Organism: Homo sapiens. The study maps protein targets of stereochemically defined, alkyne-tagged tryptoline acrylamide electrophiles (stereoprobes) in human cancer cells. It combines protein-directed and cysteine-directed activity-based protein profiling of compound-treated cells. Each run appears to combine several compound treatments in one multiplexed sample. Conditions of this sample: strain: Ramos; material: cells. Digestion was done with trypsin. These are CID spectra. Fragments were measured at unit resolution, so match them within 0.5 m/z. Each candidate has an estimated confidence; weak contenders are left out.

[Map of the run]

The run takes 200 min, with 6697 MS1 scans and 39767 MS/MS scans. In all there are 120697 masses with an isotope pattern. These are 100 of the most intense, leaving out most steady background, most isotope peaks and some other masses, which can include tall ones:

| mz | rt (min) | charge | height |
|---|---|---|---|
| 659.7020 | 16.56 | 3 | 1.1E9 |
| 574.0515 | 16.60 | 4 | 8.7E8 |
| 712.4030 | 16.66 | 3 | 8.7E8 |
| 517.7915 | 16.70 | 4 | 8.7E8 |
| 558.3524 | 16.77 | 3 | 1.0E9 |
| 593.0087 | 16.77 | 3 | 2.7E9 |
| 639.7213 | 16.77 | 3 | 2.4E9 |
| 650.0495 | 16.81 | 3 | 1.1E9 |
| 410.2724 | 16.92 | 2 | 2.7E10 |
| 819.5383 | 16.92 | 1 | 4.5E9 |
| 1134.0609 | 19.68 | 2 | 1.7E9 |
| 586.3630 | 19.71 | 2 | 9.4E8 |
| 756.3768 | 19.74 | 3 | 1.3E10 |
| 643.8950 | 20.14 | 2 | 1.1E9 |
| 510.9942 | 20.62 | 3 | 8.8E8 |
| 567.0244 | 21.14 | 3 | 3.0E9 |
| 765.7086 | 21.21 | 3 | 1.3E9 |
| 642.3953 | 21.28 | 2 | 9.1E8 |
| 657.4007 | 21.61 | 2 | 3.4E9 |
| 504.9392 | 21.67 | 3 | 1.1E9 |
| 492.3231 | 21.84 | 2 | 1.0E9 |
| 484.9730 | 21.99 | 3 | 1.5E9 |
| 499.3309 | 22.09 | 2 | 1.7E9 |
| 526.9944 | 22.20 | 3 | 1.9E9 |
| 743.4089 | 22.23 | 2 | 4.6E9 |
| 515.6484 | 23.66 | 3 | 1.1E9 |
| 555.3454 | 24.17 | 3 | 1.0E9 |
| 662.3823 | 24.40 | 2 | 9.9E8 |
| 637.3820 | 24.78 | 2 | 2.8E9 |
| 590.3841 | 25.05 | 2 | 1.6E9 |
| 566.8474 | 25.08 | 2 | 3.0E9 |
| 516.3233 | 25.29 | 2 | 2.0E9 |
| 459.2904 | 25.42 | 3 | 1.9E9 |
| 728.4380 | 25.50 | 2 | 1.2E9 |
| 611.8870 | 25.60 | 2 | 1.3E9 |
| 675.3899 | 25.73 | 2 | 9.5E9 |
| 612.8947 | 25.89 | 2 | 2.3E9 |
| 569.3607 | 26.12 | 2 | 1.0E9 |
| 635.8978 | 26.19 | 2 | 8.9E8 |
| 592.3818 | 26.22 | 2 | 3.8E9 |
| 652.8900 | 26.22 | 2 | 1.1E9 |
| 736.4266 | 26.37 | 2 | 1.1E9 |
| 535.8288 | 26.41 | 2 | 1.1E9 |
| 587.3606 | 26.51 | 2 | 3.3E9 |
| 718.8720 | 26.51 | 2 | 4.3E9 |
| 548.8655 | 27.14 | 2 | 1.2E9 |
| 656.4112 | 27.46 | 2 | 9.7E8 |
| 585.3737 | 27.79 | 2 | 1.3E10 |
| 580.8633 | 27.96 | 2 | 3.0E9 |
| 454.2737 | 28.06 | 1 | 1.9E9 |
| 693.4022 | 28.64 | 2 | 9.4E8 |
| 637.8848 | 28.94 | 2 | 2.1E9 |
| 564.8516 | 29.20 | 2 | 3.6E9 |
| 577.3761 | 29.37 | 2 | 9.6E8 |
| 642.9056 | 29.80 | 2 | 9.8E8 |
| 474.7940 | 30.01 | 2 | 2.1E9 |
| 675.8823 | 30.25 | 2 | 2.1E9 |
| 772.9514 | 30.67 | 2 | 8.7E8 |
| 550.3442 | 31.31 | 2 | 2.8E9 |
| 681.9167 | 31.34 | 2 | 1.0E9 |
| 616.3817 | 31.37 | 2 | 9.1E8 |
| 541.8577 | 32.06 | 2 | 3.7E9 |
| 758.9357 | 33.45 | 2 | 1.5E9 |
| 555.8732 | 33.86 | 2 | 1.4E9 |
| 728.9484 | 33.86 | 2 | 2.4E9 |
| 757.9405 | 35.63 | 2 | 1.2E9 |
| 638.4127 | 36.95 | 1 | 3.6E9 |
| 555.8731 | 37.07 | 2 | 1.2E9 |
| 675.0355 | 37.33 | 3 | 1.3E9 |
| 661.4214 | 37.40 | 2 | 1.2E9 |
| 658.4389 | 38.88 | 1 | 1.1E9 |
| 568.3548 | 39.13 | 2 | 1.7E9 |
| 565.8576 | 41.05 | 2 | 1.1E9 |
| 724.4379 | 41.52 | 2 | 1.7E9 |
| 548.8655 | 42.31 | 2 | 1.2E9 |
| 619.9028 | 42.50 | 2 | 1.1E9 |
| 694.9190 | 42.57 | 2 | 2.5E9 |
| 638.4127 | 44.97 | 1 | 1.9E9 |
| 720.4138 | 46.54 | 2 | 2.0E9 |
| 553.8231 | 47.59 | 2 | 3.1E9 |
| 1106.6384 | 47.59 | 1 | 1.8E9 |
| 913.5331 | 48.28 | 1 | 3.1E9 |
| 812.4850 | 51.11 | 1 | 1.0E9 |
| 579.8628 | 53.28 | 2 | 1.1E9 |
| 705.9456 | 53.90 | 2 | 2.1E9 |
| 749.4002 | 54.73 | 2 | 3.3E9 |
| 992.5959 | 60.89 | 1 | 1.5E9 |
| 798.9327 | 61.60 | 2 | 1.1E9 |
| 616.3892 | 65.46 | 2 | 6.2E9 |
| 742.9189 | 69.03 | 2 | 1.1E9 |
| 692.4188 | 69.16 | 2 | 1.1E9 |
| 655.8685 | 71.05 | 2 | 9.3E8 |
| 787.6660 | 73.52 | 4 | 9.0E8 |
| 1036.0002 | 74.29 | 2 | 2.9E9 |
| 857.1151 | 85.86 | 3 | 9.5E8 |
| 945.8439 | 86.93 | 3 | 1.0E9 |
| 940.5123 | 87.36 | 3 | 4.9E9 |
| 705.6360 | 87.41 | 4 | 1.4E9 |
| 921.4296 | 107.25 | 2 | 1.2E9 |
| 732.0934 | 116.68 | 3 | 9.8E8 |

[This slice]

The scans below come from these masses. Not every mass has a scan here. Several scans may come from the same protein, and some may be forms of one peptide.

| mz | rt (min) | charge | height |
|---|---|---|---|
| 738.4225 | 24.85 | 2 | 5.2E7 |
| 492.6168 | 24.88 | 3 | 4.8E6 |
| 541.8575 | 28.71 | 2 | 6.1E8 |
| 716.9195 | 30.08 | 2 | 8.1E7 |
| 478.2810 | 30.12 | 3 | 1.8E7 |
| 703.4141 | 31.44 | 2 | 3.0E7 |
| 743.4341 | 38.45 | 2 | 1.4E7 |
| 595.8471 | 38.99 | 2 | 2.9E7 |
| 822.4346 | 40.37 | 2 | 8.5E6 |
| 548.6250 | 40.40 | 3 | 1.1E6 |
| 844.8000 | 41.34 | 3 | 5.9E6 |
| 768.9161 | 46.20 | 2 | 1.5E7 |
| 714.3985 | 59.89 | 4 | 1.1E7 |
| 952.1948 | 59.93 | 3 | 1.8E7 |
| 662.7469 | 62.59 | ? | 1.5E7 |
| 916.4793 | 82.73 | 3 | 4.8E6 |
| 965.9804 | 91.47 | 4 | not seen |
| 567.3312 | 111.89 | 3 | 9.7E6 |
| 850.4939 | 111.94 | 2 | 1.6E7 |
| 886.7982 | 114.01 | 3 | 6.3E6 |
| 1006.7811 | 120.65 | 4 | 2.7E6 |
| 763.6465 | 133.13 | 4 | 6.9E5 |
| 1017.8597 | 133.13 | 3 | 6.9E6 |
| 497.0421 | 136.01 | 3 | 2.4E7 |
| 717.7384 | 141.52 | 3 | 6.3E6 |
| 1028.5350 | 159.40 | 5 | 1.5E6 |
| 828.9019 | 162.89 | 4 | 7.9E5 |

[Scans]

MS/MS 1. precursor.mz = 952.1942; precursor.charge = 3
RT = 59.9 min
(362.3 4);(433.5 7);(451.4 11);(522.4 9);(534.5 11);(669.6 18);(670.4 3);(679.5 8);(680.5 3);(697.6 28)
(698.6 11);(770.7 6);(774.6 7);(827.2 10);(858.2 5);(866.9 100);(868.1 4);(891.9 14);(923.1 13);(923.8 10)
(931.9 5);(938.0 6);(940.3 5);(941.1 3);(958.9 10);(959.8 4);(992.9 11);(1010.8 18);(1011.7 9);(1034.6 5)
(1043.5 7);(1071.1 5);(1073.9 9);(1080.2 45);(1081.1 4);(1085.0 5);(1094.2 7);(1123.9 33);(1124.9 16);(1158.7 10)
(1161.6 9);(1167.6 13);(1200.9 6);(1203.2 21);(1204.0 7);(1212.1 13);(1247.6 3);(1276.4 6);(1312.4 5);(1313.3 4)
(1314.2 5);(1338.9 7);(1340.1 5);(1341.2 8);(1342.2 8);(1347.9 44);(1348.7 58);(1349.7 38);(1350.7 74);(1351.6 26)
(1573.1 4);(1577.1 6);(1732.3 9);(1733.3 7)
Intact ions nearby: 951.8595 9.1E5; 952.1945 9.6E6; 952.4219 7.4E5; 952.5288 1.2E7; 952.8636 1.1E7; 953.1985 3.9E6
Top hit: [TMTpro]-GATYPSEIPK[TMTpro]EDSTTFAK[TMTpro]
Estimated probability: 99%
Matched peaks:
| m/z | ion |
|---|---|
| 362.3 | b1 |
| 451.4 | y1 |
| 522.4 | y2 |
| 534.5 | b3 |
| 669.6 | y3 |
| 670.4 | y3 iso1 |
| 679.5 | b4-H2O |
| 680.5 | b4-H2O iso1 |
| 697.6 | b4 |
| 698.6 | b4 iso1 |
| 770.7 | y4 |
| 827.2 | b10++ |
| 866.9 | y10++ |
| 891.9 | b11++ |
| 923.1 | y11++ |
| 940.3 | b12-H2O++ |
| 958.9 | y6 |
| 959.8 | y6 iso1 |
| 992.9 | b13++ |
| 1010.8 | b7 |
| 1011.7 | b7 iso1 |
| 1043.5 | b14++ |
| 1073.9 | y7 |
| 1123.9 | b8 |
| 1124.9 | b8 iso1 |
| 1161.6 | y15++ |
| 1167.6 | b16++ |
| 1212.1 | y16++ |
| 1247.6 | y17++ |
| 1732.3 | y10 |
| 1733.3 | y10 iso1 |

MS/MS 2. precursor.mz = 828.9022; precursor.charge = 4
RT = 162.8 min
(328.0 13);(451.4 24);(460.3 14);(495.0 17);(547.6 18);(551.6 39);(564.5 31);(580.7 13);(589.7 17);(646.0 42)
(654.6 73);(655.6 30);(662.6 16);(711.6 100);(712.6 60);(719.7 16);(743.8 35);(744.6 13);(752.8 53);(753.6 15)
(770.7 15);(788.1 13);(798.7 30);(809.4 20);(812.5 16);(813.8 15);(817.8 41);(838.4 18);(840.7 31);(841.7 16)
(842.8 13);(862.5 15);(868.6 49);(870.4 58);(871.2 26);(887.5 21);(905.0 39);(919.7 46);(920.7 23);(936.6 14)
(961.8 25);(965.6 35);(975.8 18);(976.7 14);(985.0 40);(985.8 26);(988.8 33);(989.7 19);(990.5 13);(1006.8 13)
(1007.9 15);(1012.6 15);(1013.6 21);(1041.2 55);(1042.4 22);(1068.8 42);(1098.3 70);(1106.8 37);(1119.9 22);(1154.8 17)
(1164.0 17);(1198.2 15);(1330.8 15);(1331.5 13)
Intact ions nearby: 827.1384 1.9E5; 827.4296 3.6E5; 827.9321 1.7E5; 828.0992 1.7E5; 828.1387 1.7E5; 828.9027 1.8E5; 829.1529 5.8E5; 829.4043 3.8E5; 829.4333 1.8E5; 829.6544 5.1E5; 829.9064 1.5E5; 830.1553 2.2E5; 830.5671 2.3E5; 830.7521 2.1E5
Top hit: [TMTpro]-ELDWASINGFC[Carbamidomethyl]EQLNEDFEGPPLATR
Estimated probability: 90%
Matched peaks:
| m/z | ion |
|---|---|
| 328.0 | y6++ |
| 460.3 | y4 |
| 547.6 | b2 |
| 654.6 | y6 |
| 655.6 | y6 iso1 |
| 662.6 | b3 |
| 711.6 | y7 |
| 712.6 | y7 iso1 |
| 840.7 | y8 |
| 841.7 | y8 iso1 |
| 919.7 | b5 |
| 920.7 | b5 iso1 |
| 975.8 | b14-H2O++ |
| 985.0 | b14++ |
| 988.8 | b6-H2O |
| 989.7 | b6-H2O iso1 |
| 1006.8 | b6 |
| 1119.9 | b7 |
| 1164.0 | b17++ |

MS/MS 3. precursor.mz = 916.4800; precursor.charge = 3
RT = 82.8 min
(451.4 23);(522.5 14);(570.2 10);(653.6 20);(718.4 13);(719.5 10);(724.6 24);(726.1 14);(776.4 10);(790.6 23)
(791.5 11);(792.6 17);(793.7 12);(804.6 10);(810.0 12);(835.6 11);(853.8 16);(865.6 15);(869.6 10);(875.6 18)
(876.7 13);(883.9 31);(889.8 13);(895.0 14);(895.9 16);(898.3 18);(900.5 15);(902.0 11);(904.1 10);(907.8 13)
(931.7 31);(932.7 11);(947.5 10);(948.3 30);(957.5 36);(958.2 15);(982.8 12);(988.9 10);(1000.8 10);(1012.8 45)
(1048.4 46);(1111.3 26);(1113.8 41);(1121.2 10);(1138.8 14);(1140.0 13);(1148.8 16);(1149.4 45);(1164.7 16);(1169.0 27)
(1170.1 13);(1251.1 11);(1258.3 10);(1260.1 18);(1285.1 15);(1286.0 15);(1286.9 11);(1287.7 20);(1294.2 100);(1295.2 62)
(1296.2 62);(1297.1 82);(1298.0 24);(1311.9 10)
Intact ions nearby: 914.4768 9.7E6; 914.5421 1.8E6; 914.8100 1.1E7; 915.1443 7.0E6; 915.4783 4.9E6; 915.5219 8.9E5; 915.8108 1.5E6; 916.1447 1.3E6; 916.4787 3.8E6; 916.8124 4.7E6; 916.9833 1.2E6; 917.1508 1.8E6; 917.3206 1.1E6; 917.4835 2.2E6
Top hit: [TMTpro]-FSYNDSK[TMTpro]EWEEAMAK[TMTpro]
Estimated probability: 99%
Matched peaks:
| m/z | ion |
|---|---|
| 451.4 | y1 |
| 522.5 | y2 |
| 653.6 | y3 |
| 724.6 | y4 |
| 726.1 | b7++ |
| 790.6 | b8++ |
| 835.6 | y5-H2O |
| 853.8 | y5 |
| 865.6 | y9++ |
| 883.9 | b9++ |
| 931.7 | b5 |
| 932.7 | b5 iso1 |
| 948.3 | b10++ |
| 982.8 | y6 |
| 1012.8 | b11++ |
| 1048.4 | b12++ |
| 1113.8 | b13++ |
| 1148.8 | y14++ |
| 1149.4 | b14++ |
| 1169.0 | y7 |
| 1170.1 | y7 iso1 |

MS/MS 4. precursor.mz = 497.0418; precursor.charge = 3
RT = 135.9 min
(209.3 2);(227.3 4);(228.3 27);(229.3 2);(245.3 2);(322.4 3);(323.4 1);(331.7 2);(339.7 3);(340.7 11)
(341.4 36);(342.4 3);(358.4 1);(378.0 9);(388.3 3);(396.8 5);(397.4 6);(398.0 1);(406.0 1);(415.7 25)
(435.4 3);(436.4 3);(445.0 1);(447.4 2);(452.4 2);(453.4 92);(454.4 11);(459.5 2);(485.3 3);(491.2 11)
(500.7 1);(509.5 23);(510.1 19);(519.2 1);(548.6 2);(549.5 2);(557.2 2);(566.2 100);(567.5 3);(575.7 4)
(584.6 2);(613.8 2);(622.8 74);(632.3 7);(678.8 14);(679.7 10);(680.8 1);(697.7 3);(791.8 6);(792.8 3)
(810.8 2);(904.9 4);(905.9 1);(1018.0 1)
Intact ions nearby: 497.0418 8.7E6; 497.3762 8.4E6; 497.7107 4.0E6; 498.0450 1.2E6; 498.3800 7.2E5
Top hit: none found

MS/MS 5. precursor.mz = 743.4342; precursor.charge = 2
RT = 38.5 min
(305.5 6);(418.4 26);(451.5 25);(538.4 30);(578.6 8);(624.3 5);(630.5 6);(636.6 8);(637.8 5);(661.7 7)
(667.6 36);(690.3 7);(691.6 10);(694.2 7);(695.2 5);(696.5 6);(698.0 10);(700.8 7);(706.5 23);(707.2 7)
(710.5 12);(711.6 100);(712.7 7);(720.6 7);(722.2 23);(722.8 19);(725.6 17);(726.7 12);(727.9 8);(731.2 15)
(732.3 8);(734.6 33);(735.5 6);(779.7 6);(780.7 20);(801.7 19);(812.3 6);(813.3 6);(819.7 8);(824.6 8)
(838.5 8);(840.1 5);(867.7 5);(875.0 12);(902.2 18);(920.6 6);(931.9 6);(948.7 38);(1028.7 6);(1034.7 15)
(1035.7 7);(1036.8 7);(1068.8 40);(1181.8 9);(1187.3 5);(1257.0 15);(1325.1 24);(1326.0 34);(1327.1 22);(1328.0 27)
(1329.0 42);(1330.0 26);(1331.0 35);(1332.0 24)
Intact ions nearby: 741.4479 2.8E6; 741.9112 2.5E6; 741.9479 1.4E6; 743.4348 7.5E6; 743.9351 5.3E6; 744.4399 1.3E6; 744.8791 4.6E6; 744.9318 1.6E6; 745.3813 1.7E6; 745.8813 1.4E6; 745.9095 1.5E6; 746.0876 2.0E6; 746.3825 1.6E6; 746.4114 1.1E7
Top hit: [TMTpro]-LC[Carbamidomethyl]QIESK[TMTpro]
Estimated probability: 99%
Matched peaks:
| m/z | ion |
|---|---|
| 418.4 | b1 |
| 451.5 | y1 |
| 538.4 | y2 |
| 578.6 | b2 |
| 667.6 | y3 |
| 706.5 | b3 |
| 734.6 | precursor-H2O++ |
| 780.7 | y4 |
| 801.7 | b4-H2O |
| 819.7 | b4 |
| 920.6 | a5 |
| 948.7 | b5 |
| 1068.8 | y6 |

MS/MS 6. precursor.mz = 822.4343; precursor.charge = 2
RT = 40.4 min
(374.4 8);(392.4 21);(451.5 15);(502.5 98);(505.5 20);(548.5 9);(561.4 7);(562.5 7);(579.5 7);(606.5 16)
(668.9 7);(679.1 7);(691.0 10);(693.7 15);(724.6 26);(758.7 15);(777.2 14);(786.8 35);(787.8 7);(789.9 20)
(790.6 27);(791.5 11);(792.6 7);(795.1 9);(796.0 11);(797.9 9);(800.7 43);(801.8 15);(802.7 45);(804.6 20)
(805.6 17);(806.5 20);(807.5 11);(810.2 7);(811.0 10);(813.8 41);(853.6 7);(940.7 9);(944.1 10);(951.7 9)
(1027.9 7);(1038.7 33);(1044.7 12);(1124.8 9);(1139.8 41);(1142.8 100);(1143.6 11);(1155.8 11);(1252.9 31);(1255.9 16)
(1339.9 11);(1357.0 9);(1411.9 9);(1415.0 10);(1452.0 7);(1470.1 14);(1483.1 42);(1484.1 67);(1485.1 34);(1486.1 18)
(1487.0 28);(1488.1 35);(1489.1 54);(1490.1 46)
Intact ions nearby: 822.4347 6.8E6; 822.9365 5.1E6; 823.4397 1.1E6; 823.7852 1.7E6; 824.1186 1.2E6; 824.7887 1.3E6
Top hit: [TMTpro]-SLTSC[Carbamidomethyl]SSDITLR
Estimated probability: 99%
Matched peaks:
| m/z | ion |
|---|---|
| 392.4 | b1 |
| 502.5 | y4 |
| 505.5 | b2 |
| 561.4 | y10-H2O++ |
| 606.5 | b3 |
| 693.7 | b4 |
| 813.8 | precursor-H2O++ |
| 853.6 | b5 |
| 940.7 | b6 |
| 951.7 | y8 |
| 1027.9 | b7 |
| 1038.7 | y9 |
| 1124.8 | b8-H2O |
| 1139.8 | y10 |
| 1142.8 | b8 |
| 1143.6 | b8 iso1 |
| 1252.9 | y11 |
| 1255.9 | b9 |
| 1357.0 | b10 |
| 1452.0 | b11-H2O |
| 1470.1 | b11 |

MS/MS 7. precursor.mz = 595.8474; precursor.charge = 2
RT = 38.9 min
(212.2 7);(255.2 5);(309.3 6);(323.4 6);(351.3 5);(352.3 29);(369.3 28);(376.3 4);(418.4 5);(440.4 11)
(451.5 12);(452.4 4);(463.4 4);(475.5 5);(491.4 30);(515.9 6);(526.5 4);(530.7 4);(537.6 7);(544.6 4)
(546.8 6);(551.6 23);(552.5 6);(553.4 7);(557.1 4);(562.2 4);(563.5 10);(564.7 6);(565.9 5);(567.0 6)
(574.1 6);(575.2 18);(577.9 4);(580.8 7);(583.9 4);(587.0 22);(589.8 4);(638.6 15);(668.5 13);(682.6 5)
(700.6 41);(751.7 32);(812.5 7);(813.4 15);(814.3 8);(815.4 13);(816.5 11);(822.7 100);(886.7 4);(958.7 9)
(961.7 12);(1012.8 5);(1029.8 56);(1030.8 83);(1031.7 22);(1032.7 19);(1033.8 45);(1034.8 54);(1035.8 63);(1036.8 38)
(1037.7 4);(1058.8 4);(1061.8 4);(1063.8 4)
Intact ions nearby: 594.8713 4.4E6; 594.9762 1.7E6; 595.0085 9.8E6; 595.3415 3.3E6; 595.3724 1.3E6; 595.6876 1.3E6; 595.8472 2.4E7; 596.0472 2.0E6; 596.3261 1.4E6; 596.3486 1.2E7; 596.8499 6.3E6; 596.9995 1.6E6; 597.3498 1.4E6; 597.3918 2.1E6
Top hit: [TMTpro]-GEFLAPPR
Estimated probability: 99%
Matched peaks:
| m/z | ion |
|---|---|
| 255.2 | y2-NH3 |
| 352.3 | y3-NH3 |
| 369.3 | y3 |
| 440.4 | y4 |
| 463.4 | a2 |
| 491.4 | b2 |
| 587.0 | precursor-H2O++ |
| 638.6 | b3 |
| 700.6 | y6 |
| 751.7 | b4 |
| 812.5 | y7-NH3 |
| 822.7 | b5 |

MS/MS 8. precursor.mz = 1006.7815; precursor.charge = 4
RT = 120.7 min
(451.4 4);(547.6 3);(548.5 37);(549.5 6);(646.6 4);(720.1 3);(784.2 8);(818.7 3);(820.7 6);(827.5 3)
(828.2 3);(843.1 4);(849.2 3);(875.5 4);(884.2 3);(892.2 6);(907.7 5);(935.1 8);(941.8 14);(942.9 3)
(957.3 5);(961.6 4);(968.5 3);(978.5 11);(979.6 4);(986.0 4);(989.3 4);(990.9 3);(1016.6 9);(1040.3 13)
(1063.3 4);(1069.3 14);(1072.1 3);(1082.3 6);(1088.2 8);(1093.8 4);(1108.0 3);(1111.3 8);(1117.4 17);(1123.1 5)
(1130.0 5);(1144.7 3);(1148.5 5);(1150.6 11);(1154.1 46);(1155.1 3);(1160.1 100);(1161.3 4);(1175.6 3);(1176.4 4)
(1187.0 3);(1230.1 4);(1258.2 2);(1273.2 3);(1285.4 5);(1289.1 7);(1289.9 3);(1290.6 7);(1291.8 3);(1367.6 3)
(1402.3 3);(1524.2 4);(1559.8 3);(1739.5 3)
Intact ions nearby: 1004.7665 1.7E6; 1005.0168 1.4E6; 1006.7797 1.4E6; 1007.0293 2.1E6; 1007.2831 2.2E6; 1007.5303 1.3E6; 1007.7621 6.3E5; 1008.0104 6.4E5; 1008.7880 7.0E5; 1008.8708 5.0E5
Top hit: [TMTpro]-RIEEFLAQFQSLDETK[TMTpro]EEEDASGSQPK[TMTpro]
Estimated probability: 99%
Matched peaks:
| m/z | ion |
|---|---|
| 451.4 | y1 |
| 548.5 | y2 |
| 549.5 | y2 iso1 |
| 646.6 | b8++ |
| 720.1 | b9++ |
| 784.2 | b10++ |
| 820.7 | y5 |
| 884.2 | b12++ |
| 907.7 | y6 |
| 941.8 | b13++ |
| 957.3 | y12++ |
| 978.5 | y7 or y21+++ |
| 1016.6 | b20+++ |
| 1040.3 | b21+++ |
| 1069.3 | b22+++ |
| 1072.1 | y14++ |
| 1088.2 | b23+++ |
| 1093.8 | y8 |
| 1111.3 | b24-H2O+++ or b24-NH3+++ |
| 1117.4 | b24+++ |
| 1367.6 | y19++ |

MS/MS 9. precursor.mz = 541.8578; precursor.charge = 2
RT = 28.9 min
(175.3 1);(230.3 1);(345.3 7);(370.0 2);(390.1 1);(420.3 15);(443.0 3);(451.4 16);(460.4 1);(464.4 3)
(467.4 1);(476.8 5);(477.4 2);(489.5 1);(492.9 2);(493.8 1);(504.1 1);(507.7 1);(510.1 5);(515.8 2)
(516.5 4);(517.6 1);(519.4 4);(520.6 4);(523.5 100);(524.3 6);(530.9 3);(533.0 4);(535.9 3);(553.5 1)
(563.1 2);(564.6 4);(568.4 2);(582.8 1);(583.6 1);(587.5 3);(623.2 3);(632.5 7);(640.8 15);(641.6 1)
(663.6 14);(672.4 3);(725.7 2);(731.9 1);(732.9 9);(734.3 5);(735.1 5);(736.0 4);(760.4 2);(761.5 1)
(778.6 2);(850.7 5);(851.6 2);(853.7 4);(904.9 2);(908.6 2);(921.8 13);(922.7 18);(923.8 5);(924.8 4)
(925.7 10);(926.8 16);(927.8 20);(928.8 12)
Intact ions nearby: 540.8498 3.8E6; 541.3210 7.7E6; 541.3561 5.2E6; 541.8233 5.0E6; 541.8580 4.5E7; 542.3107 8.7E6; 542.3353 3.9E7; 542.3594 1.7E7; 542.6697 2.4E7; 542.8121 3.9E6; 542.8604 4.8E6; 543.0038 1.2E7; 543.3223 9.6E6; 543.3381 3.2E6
Top hit: unassigned

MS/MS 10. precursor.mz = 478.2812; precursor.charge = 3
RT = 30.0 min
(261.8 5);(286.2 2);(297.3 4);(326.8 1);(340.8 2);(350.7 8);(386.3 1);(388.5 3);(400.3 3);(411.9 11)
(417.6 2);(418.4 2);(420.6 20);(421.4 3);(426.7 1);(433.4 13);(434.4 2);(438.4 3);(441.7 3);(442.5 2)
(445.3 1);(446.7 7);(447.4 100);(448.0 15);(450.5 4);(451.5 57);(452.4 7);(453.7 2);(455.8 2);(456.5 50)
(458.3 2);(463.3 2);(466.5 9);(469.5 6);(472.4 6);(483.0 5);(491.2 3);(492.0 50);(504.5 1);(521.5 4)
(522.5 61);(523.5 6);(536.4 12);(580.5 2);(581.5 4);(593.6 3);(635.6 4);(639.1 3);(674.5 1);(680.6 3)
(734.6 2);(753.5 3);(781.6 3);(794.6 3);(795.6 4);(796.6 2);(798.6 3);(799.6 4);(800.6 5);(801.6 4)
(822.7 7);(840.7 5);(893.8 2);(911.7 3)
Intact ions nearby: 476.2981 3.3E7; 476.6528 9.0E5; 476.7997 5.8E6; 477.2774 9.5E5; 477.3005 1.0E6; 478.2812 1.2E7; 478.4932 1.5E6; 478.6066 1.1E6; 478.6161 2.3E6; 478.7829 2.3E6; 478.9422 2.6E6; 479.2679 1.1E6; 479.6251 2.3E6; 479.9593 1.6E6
Top hit: [TMTpro]-LYGDSAAK[TMTpro]
Estimated probability: 99%
Matched peaks:
| m/z | ion |
|---|---|
| 411.9 | b5-H2O++ |
| 418.4 | b1 |
| 420.6 | b5++ |
| 433.4 | y1-H2O |
| 434.4 | y1-H2O iso1 |
| 447.4 | b6-H2O++ |
| 451.5 | y1 |
| 452.4 | y1 iso1 |
| 456.5 | b6++ |
| 492.0 | b7++ |
| 522.5 | y2 |
| 523.5 | y2 iso1 |
| 581.5 | b2 |
| 593.6 | y3 |
| 680.6 | y4 |
| 753.5 | b4 |
| 795.6 | y5 |
| 796.6 | y5 iso1 |
| 840.7 | b5 |
| 911.7 | b6 |

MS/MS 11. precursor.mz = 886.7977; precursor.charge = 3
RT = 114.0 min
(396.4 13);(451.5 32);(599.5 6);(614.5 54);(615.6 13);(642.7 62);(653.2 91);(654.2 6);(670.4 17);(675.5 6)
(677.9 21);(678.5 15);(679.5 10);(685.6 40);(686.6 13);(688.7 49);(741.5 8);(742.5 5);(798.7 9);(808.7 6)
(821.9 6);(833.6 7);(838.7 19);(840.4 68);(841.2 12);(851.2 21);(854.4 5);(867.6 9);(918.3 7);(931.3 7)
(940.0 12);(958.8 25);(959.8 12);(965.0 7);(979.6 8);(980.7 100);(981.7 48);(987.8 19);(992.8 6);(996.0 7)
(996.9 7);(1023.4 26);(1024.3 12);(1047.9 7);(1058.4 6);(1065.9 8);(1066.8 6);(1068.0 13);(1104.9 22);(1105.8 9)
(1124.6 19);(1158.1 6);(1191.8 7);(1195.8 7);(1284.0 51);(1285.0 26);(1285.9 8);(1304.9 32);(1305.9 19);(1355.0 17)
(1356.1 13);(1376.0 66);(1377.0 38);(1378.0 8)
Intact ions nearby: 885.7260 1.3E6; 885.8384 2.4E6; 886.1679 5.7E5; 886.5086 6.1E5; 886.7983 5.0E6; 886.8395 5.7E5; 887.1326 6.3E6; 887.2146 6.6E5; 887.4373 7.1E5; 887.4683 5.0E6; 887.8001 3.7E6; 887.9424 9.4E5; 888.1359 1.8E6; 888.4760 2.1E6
Top hit: [TMTpro]-SEEGC[Carbamidomethyl]IPNIAPDIC[Carbamidomethyl]IAYK[TMTpro]
Estimated probability: 99%
Matched peaks:
| m/z | ion |
|---|---|
| 451.5 | y1 |
| 614.5 | y2 |
| 615.6 | y2 iso1 |
| 642.7 | y8++ |
| 653.2 | b9++ |
| 677.9 | y9++ |
| 685.6 | y3 |
| 686.6 | y3 iso1 |
| 688.7 | b10++ |
| 798.7 | y4 |
| 840.4 | y12++ |
| 851.2 | b13++ |
| 867.6 | b5 |
| 931.3 | b14++ |
| 958.8 | y5 |
| 959.8 | y5 iso1 |
| 980.7 | b6 |
| 981.7 | b6 iso1 |
| 987.8 | b15++ |
| 1023.4 | b16++ |
| 1104.9 | b17++ |
| 1191.8 | b8 |
| 1284.0 | y8 |
| 1285.0 | y8 iso1 |
| 1304.9 | b9 |
| 1305.9 | b9 iso1 |
| 1355.0 | y9 |
| 1356.1 | y9 iso1 |
| 1376.0 | b10 |
| 1377.0 | b10 iso1 |

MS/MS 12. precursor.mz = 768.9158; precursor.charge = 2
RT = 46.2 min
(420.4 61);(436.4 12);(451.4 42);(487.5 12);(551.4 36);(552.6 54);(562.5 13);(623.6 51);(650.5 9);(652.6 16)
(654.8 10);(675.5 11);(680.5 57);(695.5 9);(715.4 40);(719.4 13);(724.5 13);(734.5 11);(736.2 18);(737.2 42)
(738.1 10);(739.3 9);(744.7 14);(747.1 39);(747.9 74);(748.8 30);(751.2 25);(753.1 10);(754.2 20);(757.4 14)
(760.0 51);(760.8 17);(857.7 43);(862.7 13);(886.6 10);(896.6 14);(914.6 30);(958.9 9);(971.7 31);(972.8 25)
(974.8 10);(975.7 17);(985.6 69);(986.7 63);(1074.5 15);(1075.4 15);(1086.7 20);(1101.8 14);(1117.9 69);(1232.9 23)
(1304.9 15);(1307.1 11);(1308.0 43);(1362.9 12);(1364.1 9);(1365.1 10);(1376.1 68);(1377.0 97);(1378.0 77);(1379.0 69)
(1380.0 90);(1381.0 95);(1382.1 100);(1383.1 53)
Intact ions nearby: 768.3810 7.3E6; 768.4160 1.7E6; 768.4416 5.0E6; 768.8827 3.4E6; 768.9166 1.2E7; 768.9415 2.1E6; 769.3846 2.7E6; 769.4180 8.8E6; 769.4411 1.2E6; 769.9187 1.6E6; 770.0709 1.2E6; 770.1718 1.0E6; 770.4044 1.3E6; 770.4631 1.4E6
Top hit: [TMTpro]-DMESFATK[TMTpro]
Estimated probability: 99%
Matched peaks:
| m/z | ion |
|---|---|
| 420.4 | b1 |
| 451.4 | y1 |
| 551.4 | b2 |
| 552.6 | y2 |
| 623.6 | y3 |
| 652.6 | a3 |
| 680.5 | b3 |
| 760.0 | precursor-H2O++ |
| 857.7 | y5 |
| 886.6 | a5 |
| 896.6 | b5-H2O |
| 914.6 | b5 |
| 985.6 | b6 |
| 986.7 | y6 |
| 1086.7 | b7 |
| 1117.9 | y7 |

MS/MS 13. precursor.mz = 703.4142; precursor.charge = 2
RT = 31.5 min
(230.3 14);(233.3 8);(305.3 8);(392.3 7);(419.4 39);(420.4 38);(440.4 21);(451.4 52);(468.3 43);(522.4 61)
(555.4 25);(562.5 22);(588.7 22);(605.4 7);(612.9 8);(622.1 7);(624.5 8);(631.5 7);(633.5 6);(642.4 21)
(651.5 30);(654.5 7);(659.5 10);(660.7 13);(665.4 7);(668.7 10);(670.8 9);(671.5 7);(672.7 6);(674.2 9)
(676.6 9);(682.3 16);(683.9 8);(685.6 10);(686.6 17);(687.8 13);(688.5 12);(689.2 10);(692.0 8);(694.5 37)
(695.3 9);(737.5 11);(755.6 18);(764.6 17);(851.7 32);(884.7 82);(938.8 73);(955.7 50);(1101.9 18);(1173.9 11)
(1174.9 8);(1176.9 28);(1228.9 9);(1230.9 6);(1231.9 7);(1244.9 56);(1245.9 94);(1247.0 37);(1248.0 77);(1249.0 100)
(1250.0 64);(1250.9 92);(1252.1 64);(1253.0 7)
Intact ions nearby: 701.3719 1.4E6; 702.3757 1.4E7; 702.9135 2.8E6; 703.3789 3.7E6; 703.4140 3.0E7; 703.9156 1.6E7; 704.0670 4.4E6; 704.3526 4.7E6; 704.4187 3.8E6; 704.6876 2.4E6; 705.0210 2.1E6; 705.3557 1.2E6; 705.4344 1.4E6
Top hit: [TMTpro]-YSSLEAK[TMTpro]
Estimated probability: 99%
Matched peaks:
| m/z | ion |
|---|---|
| 440.4 | a1 |
| 451.4 | y1 |
| 468.3 | b1 |
| 522.4 | y2 |
| 555.4 | b2 |
| 624.5 | b3-H2O |
| 633.5 | y3-H2O |
| 642.4 | b3 |
| 651.5 | y3 |
| 694.5 | precursor-H2O++ |
| 737.5 | b4-H2O |
| 755.6 | b4 |
| 764.6 | y4 |
| 851.7 | y5 |
| 884.7 | b5 |
| 938.8 | y6 |
| 955.7 | b6 |

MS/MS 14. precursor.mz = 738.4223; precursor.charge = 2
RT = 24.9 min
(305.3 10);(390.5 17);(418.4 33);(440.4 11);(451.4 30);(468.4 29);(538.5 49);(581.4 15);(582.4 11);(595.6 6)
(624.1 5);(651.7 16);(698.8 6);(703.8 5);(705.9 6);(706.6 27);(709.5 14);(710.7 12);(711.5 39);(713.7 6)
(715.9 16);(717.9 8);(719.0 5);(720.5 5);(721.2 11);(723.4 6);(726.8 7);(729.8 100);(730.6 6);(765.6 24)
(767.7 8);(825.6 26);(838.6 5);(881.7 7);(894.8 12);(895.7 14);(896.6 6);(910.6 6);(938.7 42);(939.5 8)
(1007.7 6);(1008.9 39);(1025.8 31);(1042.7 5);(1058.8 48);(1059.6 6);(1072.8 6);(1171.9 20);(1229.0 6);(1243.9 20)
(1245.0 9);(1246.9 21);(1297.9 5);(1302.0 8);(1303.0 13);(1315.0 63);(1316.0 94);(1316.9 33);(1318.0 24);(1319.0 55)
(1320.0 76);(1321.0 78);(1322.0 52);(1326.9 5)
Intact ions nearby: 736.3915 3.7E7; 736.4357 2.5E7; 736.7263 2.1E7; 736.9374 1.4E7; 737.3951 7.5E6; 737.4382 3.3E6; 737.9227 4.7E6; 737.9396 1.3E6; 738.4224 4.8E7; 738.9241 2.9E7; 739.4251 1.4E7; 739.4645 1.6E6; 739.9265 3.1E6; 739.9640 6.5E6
Top hit: [TMTpro]-IYGENGSK[TMTpro]
Estimated probability: 95%
Matched peaks:
| m/z | ion |
|---|---|
| 390.5 | a1 |
| 418.4 | b1 |
| 451.4 | y1 |
| 538.5 | y2 |
| 581.4 | b2 |
| 595.6 | y3 |
| 709.5 | y4 |
| 729.8 | precursor-H2O++ |
| 767.7 | b4 |
| 838.6 | y5 |
| 881.7 | b5 |
| 895.7 | y6 |
| 896.6 | y6 iso1 |
| 910.6 | a6 |
| 938.7 | b6 |
| 939.5 | b6 iso1 |
| 1007.7 | b7-H2O |
| 1025.8 | b7 |
| 1058.8 | y7 |
| 1059.6 | y7 iso1 |

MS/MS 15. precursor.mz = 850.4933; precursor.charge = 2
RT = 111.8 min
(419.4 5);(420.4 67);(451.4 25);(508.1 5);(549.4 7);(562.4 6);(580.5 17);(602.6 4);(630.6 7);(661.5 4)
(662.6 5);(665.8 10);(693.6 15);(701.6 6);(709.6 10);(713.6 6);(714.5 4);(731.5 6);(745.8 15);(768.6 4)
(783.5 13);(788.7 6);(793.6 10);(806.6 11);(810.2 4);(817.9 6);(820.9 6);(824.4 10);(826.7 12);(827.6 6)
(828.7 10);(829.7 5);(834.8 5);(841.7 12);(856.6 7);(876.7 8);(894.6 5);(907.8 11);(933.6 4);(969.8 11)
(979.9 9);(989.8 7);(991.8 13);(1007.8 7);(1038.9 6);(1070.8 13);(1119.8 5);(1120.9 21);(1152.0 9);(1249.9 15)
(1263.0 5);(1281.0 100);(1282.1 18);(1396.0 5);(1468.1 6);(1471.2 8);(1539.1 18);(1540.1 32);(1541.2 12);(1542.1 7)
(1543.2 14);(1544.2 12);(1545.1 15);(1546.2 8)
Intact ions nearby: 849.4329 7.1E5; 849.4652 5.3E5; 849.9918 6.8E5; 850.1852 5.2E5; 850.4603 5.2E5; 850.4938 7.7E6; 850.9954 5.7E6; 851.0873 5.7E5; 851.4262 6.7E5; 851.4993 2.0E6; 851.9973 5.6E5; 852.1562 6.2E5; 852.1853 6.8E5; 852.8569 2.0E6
Top hit: [TMTpro]-DELMTILEK[TMTpro]
Estimated probability: 95%
Matched peaks:
| m/z | ion |
|---|---|
| 420.4 | b1 |
| 451.4 | y1 |
| 549.4 | b2 |
| 562.4 | y2-H2O |
| 580.5 | y2 |
| 662.6 | b3 |
| 693.6 | y3 |
| 788.7 | y4-H2O |
| 793.6 | b4 |
| 806.6 | y4 |
| 841.7 | precursor-H2O++ |
| 876.7 | b5-H2O |
| 894.6 | b5 |
| 907.8 | y5 |
| 989.8 | b6-H2O |
| 1007.8 | b6 |
| 1038.9 | y6 |
| 1120.9 | b7 |
| 1152.0 | y7 |
| 1249.9 | b8 |
| 1263.0 | y8-H2O |
| 1281.0 | y8 |
| 1282.1 | y8 iso1 |

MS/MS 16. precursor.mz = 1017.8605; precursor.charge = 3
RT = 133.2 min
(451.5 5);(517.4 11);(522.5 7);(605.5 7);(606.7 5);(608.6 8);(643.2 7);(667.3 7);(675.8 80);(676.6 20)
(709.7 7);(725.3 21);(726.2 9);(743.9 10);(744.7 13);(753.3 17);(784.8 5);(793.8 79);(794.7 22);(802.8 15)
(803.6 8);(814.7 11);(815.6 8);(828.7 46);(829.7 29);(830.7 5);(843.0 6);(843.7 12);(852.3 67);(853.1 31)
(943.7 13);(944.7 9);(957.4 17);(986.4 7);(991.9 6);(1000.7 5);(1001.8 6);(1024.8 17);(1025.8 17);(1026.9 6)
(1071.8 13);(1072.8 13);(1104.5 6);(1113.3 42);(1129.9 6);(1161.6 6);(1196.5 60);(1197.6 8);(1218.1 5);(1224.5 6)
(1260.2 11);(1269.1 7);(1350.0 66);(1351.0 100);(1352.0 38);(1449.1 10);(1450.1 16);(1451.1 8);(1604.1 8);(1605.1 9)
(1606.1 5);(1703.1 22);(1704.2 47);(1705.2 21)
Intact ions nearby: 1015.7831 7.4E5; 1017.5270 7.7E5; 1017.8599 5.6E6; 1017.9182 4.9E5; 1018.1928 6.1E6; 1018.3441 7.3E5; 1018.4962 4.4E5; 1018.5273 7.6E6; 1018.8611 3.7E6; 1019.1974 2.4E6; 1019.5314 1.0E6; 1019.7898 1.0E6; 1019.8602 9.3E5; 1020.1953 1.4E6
Top hit: [TMTpro]-SQFFEQGSSDSVVPDLPVPTISAPSR
Estimated probability: 90%
Matched peaks:
| m/z | ion |
|---|---|
| 517.4 | y5 |
| 608.6 | b8++ |
| 675.8 | y13++ |
| 725.3 | y14++ |
| 753.3 | b11++ |
| 802.8 | b12++ |
| 814.7 | b4 |
| 828.7 | y8 |
| 829.7 | y8 iso1 |
| 852.3 | b13++ |
| 943.7 | b5 |
| 944.7 | b5 iso1 |
| 1024.8 | y10 |
| 1071.8 | b6 |
| 1161.6 | b19++ |
| 1350.0 | y13 |
| 1449.1 | y14 |
| 1604.1 | b12 |
| 1605.1 | b12 iso1 |
| 1703.1 | b13 |

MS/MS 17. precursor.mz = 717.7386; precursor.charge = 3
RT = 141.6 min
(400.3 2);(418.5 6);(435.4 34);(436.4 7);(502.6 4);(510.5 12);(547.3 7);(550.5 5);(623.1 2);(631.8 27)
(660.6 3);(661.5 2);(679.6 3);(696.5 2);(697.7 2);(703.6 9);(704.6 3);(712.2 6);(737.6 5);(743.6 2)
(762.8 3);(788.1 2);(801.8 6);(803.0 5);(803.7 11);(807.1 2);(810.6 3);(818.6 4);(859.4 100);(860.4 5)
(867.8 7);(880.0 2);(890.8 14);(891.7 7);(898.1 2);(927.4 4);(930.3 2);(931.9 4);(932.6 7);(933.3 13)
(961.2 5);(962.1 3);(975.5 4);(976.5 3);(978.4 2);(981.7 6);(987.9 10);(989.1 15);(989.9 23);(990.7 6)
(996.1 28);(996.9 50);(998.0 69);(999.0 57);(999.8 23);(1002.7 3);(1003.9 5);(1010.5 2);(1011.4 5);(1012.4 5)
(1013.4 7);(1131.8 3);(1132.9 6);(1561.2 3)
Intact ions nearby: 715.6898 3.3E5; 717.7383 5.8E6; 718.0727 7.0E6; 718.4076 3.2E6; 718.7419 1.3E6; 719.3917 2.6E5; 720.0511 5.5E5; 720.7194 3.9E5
Top hit: [TMTpro]-LELTELEAIREDFLR
Estimated probability: 99%
Matched peaks:
| m/z | ion |
|---|---|
| 435.4 | y3 |
| 436.4 | y3 iso1 |
| 510.5 | y8++ |
| 547.3 | b2 |
| 550.5 | y4 |
| 631.8 | y10++ |
| 660.6 | b3 |
| 679.6 | y5 |
| 743.6 | b4-H2O |
| 801.8 | b11++ |
| 818.6 | y6-NH3 |
| 859.4 | b12++ |
| 867.8 | y14++ |
| 890.8 | b5 |
| 891.7 | b5 iso1 |
| 932.6 | b13++ |
| 989.1 | b14++ |
| 1002.7 | y8-NH3 |
| 1003.9 | b6 |
| 1132.9 | b7 |

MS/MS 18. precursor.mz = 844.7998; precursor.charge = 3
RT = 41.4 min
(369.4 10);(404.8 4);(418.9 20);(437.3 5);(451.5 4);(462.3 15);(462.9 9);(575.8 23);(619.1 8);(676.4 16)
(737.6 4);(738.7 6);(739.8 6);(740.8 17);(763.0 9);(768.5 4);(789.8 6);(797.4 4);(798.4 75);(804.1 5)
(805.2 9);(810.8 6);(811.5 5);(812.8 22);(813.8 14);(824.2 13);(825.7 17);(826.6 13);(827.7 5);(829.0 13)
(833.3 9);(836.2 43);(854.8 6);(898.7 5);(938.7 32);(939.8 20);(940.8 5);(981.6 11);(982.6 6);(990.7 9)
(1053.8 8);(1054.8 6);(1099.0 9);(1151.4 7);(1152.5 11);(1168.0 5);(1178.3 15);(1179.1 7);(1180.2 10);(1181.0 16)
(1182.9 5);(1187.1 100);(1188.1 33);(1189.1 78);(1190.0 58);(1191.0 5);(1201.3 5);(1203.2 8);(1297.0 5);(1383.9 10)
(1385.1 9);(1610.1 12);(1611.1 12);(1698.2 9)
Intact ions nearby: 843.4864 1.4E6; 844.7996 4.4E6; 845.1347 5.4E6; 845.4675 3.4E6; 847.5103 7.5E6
Top hit: [TMTpro]-K[TMTpro]VSPESNEDISTTVVYR
Estimated probability: 99%
Matched peaks:
| m/z | ion |
|---|---|
| 369.4 | b1++ |
| 418.9 | b2++ |
| 437.3 | y3 |
| 575.8 | b5++ |
| 619.1 | b6++ |
| 676.4 | b7++ |
| 737.6 | b1 |
| 738.7 | y6 |
| 740.8 | b8++ |
| 798.4 | b9++ |
| 825.7 | y7 |
| 854.8 | b10++ |
| 938.7 | y8 |
| 939.8 | y8 iso1 |
| 1053.8 | y9 |
| 1054.8 | y9 iso1 |
| 1182.9 | y10 |
| 1297.0 | y11 |
| 1383.9 | y12 |
| 1385.1 | y12 iso1 |
| 1610.1 | y14 |
| 1611.1 | y14 iso1 |

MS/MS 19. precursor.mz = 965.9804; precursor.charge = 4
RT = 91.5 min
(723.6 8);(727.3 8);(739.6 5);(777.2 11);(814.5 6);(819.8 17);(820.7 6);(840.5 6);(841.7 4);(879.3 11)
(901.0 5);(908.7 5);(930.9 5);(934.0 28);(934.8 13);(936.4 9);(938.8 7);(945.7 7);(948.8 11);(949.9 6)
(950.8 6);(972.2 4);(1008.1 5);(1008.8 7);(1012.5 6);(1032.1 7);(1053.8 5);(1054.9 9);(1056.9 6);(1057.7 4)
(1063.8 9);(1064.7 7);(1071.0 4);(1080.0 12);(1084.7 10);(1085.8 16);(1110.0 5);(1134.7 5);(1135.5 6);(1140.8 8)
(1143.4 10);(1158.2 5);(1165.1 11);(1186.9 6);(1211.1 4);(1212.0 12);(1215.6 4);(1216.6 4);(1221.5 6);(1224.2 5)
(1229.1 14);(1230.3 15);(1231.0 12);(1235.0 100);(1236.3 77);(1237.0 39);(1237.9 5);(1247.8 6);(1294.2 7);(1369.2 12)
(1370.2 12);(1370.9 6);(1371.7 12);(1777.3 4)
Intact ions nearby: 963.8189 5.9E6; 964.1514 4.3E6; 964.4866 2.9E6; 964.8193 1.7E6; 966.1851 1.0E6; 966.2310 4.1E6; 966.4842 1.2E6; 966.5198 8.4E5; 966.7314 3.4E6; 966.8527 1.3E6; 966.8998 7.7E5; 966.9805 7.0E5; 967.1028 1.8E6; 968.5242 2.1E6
Top hit: [TMTpro]-MYSFDDVLEEGK[TMTpro]RPPTMTVSEASYQSER
Estimated probability: 90%
Matched peaks:
| m/z | ion |
|---|---|
| 840.5 | y7 |
| 841.7 | y7 iso1 |
| 1165.1 | y18++ |

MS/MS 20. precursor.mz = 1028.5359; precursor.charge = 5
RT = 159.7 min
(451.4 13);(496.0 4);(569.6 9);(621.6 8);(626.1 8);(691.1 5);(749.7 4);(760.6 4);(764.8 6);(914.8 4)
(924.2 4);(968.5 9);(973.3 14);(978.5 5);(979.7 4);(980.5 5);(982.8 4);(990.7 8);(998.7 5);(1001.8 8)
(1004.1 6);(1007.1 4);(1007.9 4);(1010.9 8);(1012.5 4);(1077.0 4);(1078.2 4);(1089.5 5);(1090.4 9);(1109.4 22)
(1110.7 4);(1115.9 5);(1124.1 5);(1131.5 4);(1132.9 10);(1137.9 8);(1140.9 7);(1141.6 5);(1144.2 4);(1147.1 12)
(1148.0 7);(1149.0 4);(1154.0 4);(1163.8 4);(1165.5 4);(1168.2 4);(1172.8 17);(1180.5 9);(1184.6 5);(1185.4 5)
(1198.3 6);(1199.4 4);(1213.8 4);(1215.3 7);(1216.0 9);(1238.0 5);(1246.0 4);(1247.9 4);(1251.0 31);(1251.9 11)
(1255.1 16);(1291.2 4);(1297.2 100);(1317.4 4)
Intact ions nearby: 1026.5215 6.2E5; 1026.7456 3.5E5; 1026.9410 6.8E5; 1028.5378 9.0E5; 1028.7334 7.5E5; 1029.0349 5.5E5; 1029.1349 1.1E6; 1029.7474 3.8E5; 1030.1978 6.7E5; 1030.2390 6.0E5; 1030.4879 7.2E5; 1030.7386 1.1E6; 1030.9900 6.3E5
Top hit: unassigned

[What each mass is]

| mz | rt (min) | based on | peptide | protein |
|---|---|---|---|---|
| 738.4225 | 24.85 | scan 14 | [TMTpro]-IYGENGSK[TMTpro] | LMO7 |
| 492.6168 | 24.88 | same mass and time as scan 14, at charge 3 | [TMTpro]-IYGENGSK[TMTpro] | LMO7 |
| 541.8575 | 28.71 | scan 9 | unassigned | - |
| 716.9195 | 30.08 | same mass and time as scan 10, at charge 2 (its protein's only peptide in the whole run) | [TMTpro]-LYGDSAAK[TMTpro] | GEMIN8 (rests on one peptide) |
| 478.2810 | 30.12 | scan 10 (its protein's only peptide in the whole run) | [TMTpro]-LYGDSAAK[TMTpro] | GEMIN8 (rests on one peptide) |
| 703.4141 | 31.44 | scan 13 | [TMTpro]-YSSLEAK[TMTpro] | TBC1D2B |
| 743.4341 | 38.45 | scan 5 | [TMTpro]-LC[Carbamidomethyl]QIESK[TMTpro] | TBC1D2B |
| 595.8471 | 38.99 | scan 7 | [TMTpro]-GEFLAPPR | LMO7 |
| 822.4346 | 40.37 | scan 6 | [TMTpro]-SLTSC[Carbamidomethyl]SSDITLR | LMO7 |
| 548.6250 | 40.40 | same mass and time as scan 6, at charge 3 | [TMTpro]-SLTSC[Carbamidomethyl]SSDITLR | LMO7 |
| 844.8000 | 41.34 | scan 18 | [TMTpro]-K[TMTpro]VSPESNEDISTTVVYR | GLS |
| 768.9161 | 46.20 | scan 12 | [TMTpro]-DMESFATK[TMTpro] | ORC3 |
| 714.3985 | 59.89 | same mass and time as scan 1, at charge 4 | [TMTpro]-GATYPSEIPK[TMTpro]EDSTTFAK[TMTpro] | LMO7 |
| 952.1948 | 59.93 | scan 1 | [TMTpro]-GATYPSEIPK[TMTpro]EDSTTFAK[TMTpro] | LMO7 |
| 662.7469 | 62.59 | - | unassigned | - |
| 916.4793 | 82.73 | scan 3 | [TMTpro]-FSYNDSK[TMTpro]EWEEAMAK[TMTpro] | LMO7 |
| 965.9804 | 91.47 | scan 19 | [TMTpro]-MYSFDDVLEEGK[TMTpro]RPPTMTVSEASYQSER | LMO7 |
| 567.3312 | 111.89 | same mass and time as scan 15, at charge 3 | [TMTpro]-DELMTILEK[TMTpro] | ORC3 |
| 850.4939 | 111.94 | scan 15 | [TMTpro]-DELMTILEK[TMTpro] | ORC3 |
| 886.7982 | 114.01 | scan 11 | [TMTpro]-SEEGC[Carbamidomethyl]IPNIAPDIC[Carbamidomethyl]IAYK[TMTpro] | ORC3 |
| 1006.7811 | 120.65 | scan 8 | [TMTpro]-RIEEFLAQFQSLDETK[TMTpro]EEEDASGSQPK[TMTpro] | ORC3 |
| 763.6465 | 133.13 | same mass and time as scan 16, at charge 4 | [TMTpro]-SQFFEQGSSDSVVPDLPVPTISAPSR | LMO7 |
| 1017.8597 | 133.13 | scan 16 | [TMTpro]-SQFFEQGSSDSVVPDLPVPTISAPSR | LMO7 |
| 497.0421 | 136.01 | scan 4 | unassigned | - |
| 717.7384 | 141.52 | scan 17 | [TMTpro]-LELTELEAIREDFLR | TBC1D2B |
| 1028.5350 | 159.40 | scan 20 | unassigned | - |
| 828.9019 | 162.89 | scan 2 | [TMTpro]-ELDWASINGFC[Carbamidomethyl]EQLNEDFEGPPLATR | GGA1 |

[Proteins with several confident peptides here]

- Scans 1, 3, 6, 7, 14, 16 and 19: 7 peptides of LIM domain only protein 7 (LMO7, Q8WWI1). These scans cover residues 232-239, 257-268, 696-703, 803-830, 835-852, 1096-1110 and 1197-1222 of its 1683 residues.
- Scans 5, 13 and 17: 3 peptides of TBC1 domain family member 2B (TBC1D2B, Q9UPU7). These scans cover residues 528-541 and 930-944 of its 963 residues.
- Scans 8, 11, 12 and 15: 4 peptides of Origin recognition complex subunit 3 (ORC3, Q9UBD5). These scans cover residues 221-228, 466-474, 493-519 and 617-634 of its 711 residues.